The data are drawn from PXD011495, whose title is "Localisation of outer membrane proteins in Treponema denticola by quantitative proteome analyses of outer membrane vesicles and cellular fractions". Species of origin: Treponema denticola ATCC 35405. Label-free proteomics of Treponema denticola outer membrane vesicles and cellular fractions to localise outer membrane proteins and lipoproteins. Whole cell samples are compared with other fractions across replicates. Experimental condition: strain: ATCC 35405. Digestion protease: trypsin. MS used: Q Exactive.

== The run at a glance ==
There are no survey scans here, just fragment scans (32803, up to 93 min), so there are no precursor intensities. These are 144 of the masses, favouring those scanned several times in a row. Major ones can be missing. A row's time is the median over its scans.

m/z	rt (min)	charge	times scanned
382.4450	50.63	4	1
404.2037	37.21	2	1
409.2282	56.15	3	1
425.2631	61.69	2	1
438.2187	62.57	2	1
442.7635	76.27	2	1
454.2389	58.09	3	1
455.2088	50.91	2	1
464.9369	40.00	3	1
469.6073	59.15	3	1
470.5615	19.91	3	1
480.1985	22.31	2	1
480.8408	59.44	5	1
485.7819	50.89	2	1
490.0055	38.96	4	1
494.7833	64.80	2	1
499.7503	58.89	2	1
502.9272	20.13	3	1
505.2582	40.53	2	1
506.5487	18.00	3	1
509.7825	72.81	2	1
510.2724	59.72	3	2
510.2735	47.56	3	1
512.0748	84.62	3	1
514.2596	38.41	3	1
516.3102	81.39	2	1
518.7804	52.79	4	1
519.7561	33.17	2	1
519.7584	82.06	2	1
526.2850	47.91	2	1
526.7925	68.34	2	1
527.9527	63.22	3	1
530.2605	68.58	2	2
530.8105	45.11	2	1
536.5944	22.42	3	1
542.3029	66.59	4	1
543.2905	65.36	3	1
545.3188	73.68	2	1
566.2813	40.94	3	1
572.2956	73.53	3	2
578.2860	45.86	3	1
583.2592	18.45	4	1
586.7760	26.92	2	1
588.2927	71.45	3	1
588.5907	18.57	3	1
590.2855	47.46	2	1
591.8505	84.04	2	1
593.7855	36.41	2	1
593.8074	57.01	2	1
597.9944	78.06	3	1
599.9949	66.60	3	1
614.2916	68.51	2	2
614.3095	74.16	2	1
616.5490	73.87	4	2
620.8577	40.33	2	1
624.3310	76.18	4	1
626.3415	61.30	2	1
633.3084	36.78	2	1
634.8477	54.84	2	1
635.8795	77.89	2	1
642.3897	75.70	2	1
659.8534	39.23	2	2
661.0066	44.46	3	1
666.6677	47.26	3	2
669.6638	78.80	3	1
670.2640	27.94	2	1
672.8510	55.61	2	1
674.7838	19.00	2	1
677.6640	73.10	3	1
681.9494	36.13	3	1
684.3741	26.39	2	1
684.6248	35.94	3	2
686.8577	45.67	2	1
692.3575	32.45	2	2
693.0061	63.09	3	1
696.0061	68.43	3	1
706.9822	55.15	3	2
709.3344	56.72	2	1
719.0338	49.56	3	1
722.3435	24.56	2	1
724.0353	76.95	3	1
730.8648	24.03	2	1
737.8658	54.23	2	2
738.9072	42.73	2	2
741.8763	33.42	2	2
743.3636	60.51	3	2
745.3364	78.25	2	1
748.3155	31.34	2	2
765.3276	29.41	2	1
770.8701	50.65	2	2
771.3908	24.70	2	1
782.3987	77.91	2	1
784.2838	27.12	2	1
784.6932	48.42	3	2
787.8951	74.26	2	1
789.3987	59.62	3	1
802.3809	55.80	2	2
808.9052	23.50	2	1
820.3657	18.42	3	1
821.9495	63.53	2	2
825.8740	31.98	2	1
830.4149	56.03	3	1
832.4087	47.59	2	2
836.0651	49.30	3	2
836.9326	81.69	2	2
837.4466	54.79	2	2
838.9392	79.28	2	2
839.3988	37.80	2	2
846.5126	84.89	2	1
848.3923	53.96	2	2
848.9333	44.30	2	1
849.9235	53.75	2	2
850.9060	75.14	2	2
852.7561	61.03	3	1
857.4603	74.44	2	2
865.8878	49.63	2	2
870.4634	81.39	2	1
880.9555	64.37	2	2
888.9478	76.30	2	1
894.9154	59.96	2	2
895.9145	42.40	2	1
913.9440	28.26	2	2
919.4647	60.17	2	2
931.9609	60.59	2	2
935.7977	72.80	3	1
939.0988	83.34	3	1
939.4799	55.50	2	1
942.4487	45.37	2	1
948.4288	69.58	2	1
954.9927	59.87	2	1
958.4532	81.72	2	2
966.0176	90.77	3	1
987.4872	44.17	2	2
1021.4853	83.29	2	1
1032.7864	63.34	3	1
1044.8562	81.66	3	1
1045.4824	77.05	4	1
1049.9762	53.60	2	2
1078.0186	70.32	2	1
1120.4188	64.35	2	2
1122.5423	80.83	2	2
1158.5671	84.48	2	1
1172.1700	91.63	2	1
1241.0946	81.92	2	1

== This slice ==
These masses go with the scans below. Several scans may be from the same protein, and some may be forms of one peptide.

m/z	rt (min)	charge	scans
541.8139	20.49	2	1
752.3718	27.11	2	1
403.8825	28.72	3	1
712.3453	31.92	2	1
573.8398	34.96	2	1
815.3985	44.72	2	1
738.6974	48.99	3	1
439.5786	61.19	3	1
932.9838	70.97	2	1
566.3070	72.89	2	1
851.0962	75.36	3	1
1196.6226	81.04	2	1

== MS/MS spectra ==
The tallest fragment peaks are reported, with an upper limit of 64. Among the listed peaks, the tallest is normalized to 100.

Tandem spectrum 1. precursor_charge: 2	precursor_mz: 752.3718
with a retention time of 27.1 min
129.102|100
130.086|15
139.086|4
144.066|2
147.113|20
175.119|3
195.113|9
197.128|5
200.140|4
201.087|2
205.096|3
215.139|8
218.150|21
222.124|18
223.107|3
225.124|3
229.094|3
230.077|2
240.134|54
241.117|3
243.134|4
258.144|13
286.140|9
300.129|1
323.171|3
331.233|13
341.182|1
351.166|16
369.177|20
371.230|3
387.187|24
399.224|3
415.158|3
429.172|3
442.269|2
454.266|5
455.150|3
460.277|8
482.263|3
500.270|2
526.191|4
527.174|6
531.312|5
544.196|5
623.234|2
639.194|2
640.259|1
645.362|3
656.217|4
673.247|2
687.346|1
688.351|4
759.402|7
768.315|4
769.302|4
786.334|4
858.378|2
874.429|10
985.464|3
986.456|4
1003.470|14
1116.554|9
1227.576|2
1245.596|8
Proposed peptides:
  EKEIEDNNAELAK picked at isotope +1 (prob. 0.99)
Peak annotations: y1-H2O = 129.102 | b2-H2O = 240.134 | b3 = 387.187 | y2 = 218.150 | y1 = 147.113 | b3-H2O = 369.177 | y1-NH3 = 130.086 | y9 = 1003.470 | y3 = 331.233 | b2 = 258.144 | y8 = 874.429 | y10 = 1116.554 | y4 = 460.277 | int EI-CO = 215.139 | y11 = 1245.596 | y7 = 759.402 | y5 = 531.312 | y2-H2O = 200.140 | int EI = 243.134 | int NN = 229.094 | b4-H2O = 482.263 | int DNNA = 415.158 | b2-NH3 = 241.117 | int NNAE = 429.172 | y9-H2O = 985.464 | int EI-H2O = 225.124 | y6 = 645.362 | int KEI = 371.230 | y4-H2O = 442.269 | int AE = 201.087 | b4 = 500.270 | b7 = 858.378 | y11-H2O = 1227.576 | int DN = 230.077 | y12^2+ = 687.346 | int NNA = 300.129

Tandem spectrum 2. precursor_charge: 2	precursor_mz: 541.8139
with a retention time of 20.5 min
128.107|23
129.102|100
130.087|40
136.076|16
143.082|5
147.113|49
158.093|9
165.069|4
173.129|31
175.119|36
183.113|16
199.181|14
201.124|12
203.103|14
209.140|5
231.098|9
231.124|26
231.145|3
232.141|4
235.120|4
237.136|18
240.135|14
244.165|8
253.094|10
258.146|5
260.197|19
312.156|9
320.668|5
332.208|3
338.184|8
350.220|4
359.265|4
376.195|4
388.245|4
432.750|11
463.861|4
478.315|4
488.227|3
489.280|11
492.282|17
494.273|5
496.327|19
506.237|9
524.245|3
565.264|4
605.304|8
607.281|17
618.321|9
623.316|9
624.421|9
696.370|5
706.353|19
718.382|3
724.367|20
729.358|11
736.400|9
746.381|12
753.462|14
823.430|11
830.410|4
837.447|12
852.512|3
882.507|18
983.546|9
Proposed peptides:
  VTEEKHVIK (prob. 0.99)
Peak annotations: y1-H2O = 129.102 | y1 = 147.113 | y1-NH3 = 130.087 | a2 = 173.129 | b6 = 724.367 | b6-H2O = 706.353 | y4 = 496.327 | y2 = 260.197 | y7 = 882.507 | y8^2+ = 492.282 | b2-H2O = 183.113 | y6 = 753.462 | b2 = 201.124 | y7-H2O^2+ = 432.750 | b7 = 823.430 | b3-H2O = 312.156 | y5 = 624.421 | y8 = 983.546 | a6 = 696.370 | int EKHV = 494.273 | int HVI = 350.220 | y4-H2O = 478.315 | y3 = 359.265 | int EEKH = 524.245

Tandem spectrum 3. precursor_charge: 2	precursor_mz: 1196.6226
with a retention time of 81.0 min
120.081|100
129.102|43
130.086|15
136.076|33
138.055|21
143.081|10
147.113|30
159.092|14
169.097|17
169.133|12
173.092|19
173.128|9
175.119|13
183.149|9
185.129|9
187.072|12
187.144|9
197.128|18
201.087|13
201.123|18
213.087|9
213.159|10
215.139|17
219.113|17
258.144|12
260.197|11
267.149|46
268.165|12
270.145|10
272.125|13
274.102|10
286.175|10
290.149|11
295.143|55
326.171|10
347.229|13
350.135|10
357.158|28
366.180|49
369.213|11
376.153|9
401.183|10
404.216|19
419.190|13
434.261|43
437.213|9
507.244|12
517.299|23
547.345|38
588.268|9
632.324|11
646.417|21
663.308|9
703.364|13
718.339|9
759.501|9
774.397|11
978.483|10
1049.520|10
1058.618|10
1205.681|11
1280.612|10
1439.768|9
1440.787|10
Proposed peptides:
  FFAAESGELSFFNNALVISSLK picked at isotope +1 (prob. 0.99)
Peak annotations: imm. F = 120.081 | b2 = 295.143 | b3 = 366.180 | a2 = 267.149 | y1-H2O = 129.102 | y4 = 434.261 | y5 = 547.345 | y1 = 147.113 | y6 = 646.417 | int AE-CO = 173.092 | int LS = 201.123 | int FA = 219.113 | y1-NH3 = 130.086 | int FAAE = 419.190 | int AAE = 272.125 | y3 = 347.229 | int AE = 201.087 | int GE = 187.072 | int FAA = 290.149 | y11 = 1205.681 | y2 = 260.197 | int LV = 213.159 | int ESG = 274.102 | y10 = 1058.618 | int AA = 143.081 | b4 = 437.213 | int AL = 185.129 | y7 = 759.501 | int LS-CO = 173.128

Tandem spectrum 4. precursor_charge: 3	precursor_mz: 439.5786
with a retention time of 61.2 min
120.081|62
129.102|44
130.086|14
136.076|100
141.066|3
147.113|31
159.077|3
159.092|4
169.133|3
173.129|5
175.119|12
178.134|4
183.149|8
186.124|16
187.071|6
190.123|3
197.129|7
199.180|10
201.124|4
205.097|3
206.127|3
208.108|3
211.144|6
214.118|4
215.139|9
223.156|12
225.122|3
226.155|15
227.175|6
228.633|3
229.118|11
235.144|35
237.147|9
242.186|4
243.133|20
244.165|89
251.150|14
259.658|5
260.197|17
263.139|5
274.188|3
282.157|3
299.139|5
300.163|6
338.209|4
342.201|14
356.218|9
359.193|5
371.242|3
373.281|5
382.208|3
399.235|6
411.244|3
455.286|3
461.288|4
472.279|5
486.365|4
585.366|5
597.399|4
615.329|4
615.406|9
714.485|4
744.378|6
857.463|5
Proposed peptides:
  GKNVFGELIDPK (prob. 0.99)
Peak annotations: y2 = 244.165 | imm. F = 120.081 | y1-H2O = 129.102 | y1 = 147.113 | b2 = 186.124 | y2-H2O = 226.155 | y1-NH3 = 130.086 | int LID = 342.201 | int ELI = 356.218 | b4 = 399.235 | y4 = 472.279 | y5 = 585.366 | y3 = 359.193 | int ELI-H2O = 338.209 | b4-NH3 = 382.208 | a4 = 371.242 | b3-H2O = 282.157

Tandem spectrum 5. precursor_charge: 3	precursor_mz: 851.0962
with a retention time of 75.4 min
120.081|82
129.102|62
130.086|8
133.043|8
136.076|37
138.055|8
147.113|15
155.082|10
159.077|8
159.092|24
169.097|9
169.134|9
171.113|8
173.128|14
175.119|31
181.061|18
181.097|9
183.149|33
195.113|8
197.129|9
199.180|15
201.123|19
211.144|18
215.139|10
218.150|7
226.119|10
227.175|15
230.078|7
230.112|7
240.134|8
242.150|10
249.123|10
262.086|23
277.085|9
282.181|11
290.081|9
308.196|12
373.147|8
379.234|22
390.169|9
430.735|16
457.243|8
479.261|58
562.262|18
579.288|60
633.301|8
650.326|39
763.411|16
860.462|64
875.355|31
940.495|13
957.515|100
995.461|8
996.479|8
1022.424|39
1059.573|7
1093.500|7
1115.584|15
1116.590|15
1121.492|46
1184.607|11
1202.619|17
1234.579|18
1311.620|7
Proposed peptides:
  KVNDEC[Carbamidomethyl]EFVILSGTPPIAPGSYR picked at isotope +2 (prob. 0.99)
Peak annotations: y9 = 957.515 | imm. F = 120.081 | y8 = 860.462 | y5 = 579.288 | y9^2+ = 479.261 | b9 = 1121.492 | y6 = 650.326 | b8 = 1022.424 | imm. Y = 136.076 | y1 = 175.119 | b7 = 875.355 | int EC[Carbamidomethyl]-CO = 262.086 | int PPIA = 379.234 | int LS = 201.123 | y5-NH3 = 562.262 | b10 = 1234.579 | b2-NH3 = 211.144 | y12 = 1202.619 | y7 = 763.411 | y8^2+ = 430.735 | int IL-CO = 199.180 | y11 isotope = 1116.590 | int IL = 227.175 | y11 = 1115.584 | int LS-CO = 173.128 | y9-NH3 = 940.495 | int PPI = 308.196 | int PIA = 282.181 | y12-H2O = 1184.607 | int APG = 226.119 | int PG = 155.082 | int AP = 169.097 | int EC[Carbamidomethyl] = 290.081 | imm. C(cam) = 133.043 | b4 = 457.243 | y6-NH3 = 633.301 | int GT = 159.077 | int PP = 195.113 | int ND = 230.078 | a9 = 1093.500

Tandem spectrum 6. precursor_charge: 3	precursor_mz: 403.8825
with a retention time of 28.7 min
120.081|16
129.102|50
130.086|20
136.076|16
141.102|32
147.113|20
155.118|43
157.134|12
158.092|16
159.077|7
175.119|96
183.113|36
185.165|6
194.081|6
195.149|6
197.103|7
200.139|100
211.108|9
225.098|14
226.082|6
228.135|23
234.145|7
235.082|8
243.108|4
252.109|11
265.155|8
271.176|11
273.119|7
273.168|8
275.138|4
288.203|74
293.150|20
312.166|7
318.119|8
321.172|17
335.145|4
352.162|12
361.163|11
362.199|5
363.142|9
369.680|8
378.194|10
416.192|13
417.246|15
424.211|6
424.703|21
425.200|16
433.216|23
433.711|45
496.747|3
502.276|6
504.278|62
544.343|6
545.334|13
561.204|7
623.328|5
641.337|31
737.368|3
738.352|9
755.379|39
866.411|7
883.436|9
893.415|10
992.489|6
Proposed peptides:
  NIVQNHSELR (prob. 0.99)
Peak annotations: a2 = 200.139 | y1 = 175.119 | y2 = 288.203 | y4 = 504.278 | y7-NH3^2+ = 433.711 | y6 = 755.379 | y5 = 641.337 | y7-H2O^2+ = 433.216 | b2 = 228.135 | y5^2+ = 321.172 | y1-NH3 = 158.092 | y3 = 417.246 | int HS = 225.098 | int NH = 252.109 | y2-NH3 = 271.176 | y6^2+ = 378.194 | b2-NH3 = 211.108 | y6-NH3 = 738.352 | y7 = 883.436 | y6-NH3^2+ = 369.680 | int HS-CO = 197.103 | y5-H2O^2+ = 312.166 | y7-NH3 = 866.411 | y5-H2O = 623.328 | int QN = 243.108 | y6-H2O = 737.368

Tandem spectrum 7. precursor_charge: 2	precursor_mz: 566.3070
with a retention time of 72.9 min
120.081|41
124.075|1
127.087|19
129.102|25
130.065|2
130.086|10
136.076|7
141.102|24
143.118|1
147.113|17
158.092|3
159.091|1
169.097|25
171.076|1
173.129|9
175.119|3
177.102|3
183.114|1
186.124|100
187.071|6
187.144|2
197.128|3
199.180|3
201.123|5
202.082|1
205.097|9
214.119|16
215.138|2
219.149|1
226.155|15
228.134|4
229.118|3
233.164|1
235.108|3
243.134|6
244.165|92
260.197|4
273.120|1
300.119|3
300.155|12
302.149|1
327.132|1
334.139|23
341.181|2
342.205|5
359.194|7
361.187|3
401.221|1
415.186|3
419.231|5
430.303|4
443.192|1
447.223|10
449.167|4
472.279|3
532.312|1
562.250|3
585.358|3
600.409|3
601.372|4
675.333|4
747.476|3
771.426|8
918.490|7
Relative to scan 4, the neutral mass is about 185.11 Da lighter. The peaks in common include that scan's y1, y2, y3, y4 and y5. Moved by the same mass: that scan's b4 to 214.119 (b2 here).
Proposed peptides:
  NVFGELIDPK (prob. 0.99)
Peak annotations: a2 = 186.124 | y2 = 244.165 | imm. F = 120.081 | y1-H2O = 129.102 | int FGE = 334.139 | y1 = 147.113 | b2 = 214.119 | y2-H2O = 226.155 | int GEL = 300.155 | int FGEL = 447.223 | y1-NH3 = 130.086 | int FG = 205.097 | y7 = 771.426 | y8 = 918.490 | y3 = 359.194 | int EL = 243.134 | int GE = 187.071 | int ID-CO = 201.123 | int LID = 342.205 | y4 = 472.279 | int ID = 229.118 | y5 = 585.358 | b3 = 361.187 | int FG-CO = 177.102 | y3-H2O = 341.181 | int EL-CO = 215.138

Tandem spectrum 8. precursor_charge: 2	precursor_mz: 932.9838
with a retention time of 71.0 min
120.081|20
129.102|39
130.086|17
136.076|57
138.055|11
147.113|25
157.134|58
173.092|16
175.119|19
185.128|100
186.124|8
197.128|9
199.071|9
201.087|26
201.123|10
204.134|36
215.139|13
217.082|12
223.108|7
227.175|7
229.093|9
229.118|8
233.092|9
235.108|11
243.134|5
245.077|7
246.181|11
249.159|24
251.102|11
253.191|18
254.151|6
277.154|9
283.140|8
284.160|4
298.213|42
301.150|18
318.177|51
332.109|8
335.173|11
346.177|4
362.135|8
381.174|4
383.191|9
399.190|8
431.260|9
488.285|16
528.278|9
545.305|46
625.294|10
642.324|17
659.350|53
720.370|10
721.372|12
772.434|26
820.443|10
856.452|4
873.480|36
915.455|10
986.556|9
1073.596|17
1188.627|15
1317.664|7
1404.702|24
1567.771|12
Proposed peptides:
  ALIYSEDSLTLNGGINGK (prob. 0.99)
Peak annotations: b2 = 185.128 | a2 = 157.134 | imm. Y = 136.076 | y7 = 659.350 | y3 = 318.177 | y6 = 545.305 | b3 = 298.213 | y1-H2O = 129.102 | y9 = 873.480 | y2 = 204.134 | y8 = 772.434 | y1 = 147.113 | int IY-CO = 249.159 | y14 = 1404.702 | y3-NH3 = 301.150 | y11 = 1073.596 | y7-NH3 = 642.324 | y1-NH3 = 130.086 | y5 = 488.285 | y12 = 1188.627 | int LT = 215.139 | int SE = 217.082 | y15 = 1567.771 | int YS = 251.102 | int SL = 201.123 | y6-NH3 = 528.278 | int LT-H2O = 197.128 | y10 = 986.556 | int IY = 277.154 | int YS-H2O = 233.092 | int NGG = 229.093 | int SE-H2O = 199.071 | y4 = 431.260 | y2-H2O = 186.124 | int SED = 332.109 | y13 = 1317.664 | int YS-CO = 223.108 | int LI = 227.175 | int ED = 245.077 | y9-NH3 = 856.452

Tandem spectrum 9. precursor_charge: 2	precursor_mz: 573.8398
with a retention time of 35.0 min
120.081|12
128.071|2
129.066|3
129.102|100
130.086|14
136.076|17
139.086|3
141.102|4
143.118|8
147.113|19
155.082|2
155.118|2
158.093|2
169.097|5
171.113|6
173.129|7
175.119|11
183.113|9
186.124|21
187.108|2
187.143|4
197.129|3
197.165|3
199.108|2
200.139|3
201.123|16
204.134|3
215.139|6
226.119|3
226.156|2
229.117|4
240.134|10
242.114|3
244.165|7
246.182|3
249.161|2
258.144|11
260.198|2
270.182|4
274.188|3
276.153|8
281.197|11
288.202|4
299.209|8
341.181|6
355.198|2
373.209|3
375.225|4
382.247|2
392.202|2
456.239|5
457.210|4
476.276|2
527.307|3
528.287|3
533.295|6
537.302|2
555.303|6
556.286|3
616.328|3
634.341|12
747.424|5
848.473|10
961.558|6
Proposed peptides:
  GKLTITGTVEK (prob. 0.99)
Peak annotations: y1-H2O = 129.102 | b2 = 186.124 | y1 = 147.113 | y1-NH3 = 130.086 | y6 = 634.341 | b3-H2O = 281.197 | y2-H2O = 258.144 | y8 = 848.473 | b3 = 299.209 | y2 = 276.153 | y9 = 961.558 | y5 = 533.295 | y7 = 747.424 | b2-NH3 = 169.097 | y3 = 375.225 | int TITG = 373.209 | y6-H2O = 616.328 | y4 = 476.276 | b4-H2O = 382.247

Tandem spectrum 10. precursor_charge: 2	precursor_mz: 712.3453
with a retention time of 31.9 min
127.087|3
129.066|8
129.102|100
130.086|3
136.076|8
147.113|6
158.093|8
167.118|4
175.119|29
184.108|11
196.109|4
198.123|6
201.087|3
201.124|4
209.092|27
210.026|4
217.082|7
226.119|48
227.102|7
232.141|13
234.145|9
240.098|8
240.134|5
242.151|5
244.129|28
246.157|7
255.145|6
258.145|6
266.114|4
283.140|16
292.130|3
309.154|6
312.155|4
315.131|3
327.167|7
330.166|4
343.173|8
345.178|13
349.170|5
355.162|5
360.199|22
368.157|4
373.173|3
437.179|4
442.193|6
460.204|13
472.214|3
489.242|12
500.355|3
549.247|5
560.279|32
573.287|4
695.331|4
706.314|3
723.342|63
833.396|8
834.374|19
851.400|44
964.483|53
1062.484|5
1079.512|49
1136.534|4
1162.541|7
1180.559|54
Proposed peptides:
  DKTDLQYAENAR (prob. 0.99)
Peak annotations: y6 = 723.342 | y10 = 1180.559 | y8 = 964.483 | y9 = 1079.512 | b2-H2O = 226.119 | y7 = 851.400 | y5 = 560.279 | y1 = 175.119 | b2 = 244.129 | y3 = 360.199 | y7-NH3 = 834.374 | b3 = 345.178 | b4 = 460.204 | y4 = 489.242 | imm. Y = 136.076 | y3-NH3 = 343.173 | y7-H2O = 833.396 | y1-NH3 = 158.093 | int TD = 217.082 | y10-H2O = 1162.541 | b2-NH3 = 227.102 | y2 = 246.157 | b3-H2O = 327.167 | b4-H2O = 442.193 | y9-NH3 = 1062.484 | int LQ = 242.151 | int TDL = 330.166 | int TDL-H2O = 312.155 | b5 = 573.287 | int AE = 201.087 | int AEN = 315.131 | y6-NH3 = 706.314 | y4-NH3 = 472.214 | int QY = 292.130

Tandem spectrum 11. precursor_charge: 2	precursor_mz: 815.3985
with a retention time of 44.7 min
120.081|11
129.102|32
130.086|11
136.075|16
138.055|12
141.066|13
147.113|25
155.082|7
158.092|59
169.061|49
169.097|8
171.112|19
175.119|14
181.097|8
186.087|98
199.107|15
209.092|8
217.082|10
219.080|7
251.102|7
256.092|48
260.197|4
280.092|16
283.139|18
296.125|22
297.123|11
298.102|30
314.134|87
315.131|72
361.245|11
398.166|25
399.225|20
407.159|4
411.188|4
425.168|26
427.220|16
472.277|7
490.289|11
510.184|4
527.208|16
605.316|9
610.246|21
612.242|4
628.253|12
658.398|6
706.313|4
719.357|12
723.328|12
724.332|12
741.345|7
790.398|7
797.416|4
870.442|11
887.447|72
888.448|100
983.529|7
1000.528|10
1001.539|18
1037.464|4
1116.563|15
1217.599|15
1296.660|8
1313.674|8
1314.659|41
Proposed peptides:
  NAEPTDLPANDETIK picked at isotope +2 (prob. 0.98)
Peak annotations: y8 isotope = 888.448 | b2 = 186.087 | int PTD = 314.134 | b3 = 315.131 | y8 = 887.447 | a2 = 158.092 | b2-NH3 = 169.061 | y1-H2O = 129.102 | b3-NH3 = 298.102 | y1 = 147.113 | int PAND = 398.166 | int PTD-H2O = 296.125 | b6-H2O = 610.246 | int PT-CO = 171.112 | int PAN = 283.139 | y9 isotope = 1001.539 | int PTDL = 427.220 | int PANDE = 527.208 | int PT = 199.107 | b7-H2O isotope = 724.332 | y6 = 719.357 | b6 = 628.253 | b7-H2O = 723.328 | y1-NH3 = 130.086 | b3-H2O = 297.123 | y3 = 361.245 | y4 = 490.289 | int TD = 217.082 | y9 = 1000.528 | y5 = 605.316 | int PT-H2O = 181.097 | y12 = 1313.674 | int PA = 169.097 | y4-H2O = 472.277 | y7 = 790.398 | b7 = 741.345 | y2 = 260.197

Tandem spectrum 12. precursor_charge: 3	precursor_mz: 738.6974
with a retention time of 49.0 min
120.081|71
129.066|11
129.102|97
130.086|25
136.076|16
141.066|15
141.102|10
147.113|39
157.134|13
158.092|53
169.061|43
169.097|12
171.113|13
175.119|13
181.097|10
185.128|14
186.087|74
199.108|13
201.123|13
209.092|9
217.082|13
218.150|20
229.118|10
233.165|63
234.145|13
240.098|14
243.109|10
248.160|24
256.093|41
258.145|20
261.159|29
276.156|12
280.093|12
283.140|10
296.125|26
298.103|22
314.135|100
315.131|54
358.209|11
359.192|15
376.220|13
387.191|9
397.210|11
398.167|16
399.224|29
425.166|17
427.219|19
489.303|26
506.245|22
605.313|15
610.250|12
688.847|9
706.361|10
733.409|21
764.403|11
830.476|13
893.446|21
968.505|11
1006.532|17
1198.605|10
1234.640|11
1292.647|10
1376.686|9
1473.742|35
Proposed peptides:
  NAEPTDLPANDETIKVTEEK (prob. 0.90)
Peak annotations: int PTD = 314.135 | y1-H2O = 129.102 | b2 = 186.087 | b3 = 315.131 | a2 = 158.092 | b2-NH3 = 169.061 | y1 = 147.113 | y13 = 1473.742 | int PTD-H2O = 296.125 | y1-NH3 = 130.086 | y4 = 506.245 | b3-NH3 = 298.103 | y16-NH3^2+ = 893.446 | y6 = 733.409 | y2-H2O = 258.145 | int PTDL = 427.219 | int PAND = 398.167 | y5 = 605.313 | y2 = 276.156 | b6-H2O = 610.250 | int DLPA = 397.210 | int PAN = 283.140 | y12 = 1376.686 | y3-H2O = 387.191 | y12^2+ = 688.847

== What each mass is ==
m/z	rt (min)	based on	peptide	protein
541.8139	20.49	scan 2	VTEEKHVIK	Flagellar Assembly Protein A N-terminal region domain-containing protein (Q73MV8)
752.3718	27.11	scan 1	EKEIEDNNAELAK picked at isotope +1	Flagellar Assembly Protein A N-terminal region domain-containing protein (Q73MV8)
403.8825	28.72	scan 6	NIVQNHSELR	Flagellar Assembly Protein A N-terminal region domain-containing protein (Q73MV8)
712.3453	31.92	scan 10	DKTDLQYAENAR	Flagellar Assembly Protein A N-terminal region domain-containing protein (Q73MV8)
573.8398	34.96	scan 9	GKLTITGTVEK	Flagellar Assembly Protein A N-terminal region domain-containing protein (Q73MV8)
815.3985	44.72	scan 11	NAEPTDLPANDETIK picked at isotope +2	Flagellar Assembly Protein A N-terminal region domain-containing protein (Q73MV8)
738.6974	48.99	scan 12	NAEPTDLPANDETIKVTEEK	Flagellar Assembly Protein A N-terminal region domain-containing protein (Q73MV8)
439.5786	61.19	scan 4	GKNVFGELIDPK	Flagellar Assembly Protein A N-terminal region domain-containing protein (Q73MV8)
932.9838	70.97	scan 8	ALIYSEDSLTLNGGINGK	Flagellar Assembly Protein A N-terminal region domain-containing protein (Q73MV8)
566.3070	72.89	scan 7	NVFGELIDPK	Flagellar Assembly Protein A N-terminal region domain-containing protein (Q73MV8)
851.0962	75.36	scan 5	KVNDEC[Carbamidomethyl]EFVILSGTPPIAPGSYR picked at isotope +2	Flagellar Assembly Protein A N-terminal region domain-containing protein (Q73MV8)
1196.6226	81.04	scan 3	FFAAESGELSFFNNALVISSLK picked at isotope +1	Flagellar Assembly Protein A N-terminal region domain-containing protein (Q73MV8)

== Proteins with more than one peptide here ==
- Scans 1, 2, 3, 4, 5, 6, 7, 8, 9, 10, 11 and 12: 12 peptides of Flagellar Assembly Protein A N-terminal region domain-containing protein (TDE_1398, Q73MV8). These scans cover residues 251-260, 345-367, 401-458, 493-521, 530-541 and 616-628 of its 728 residues.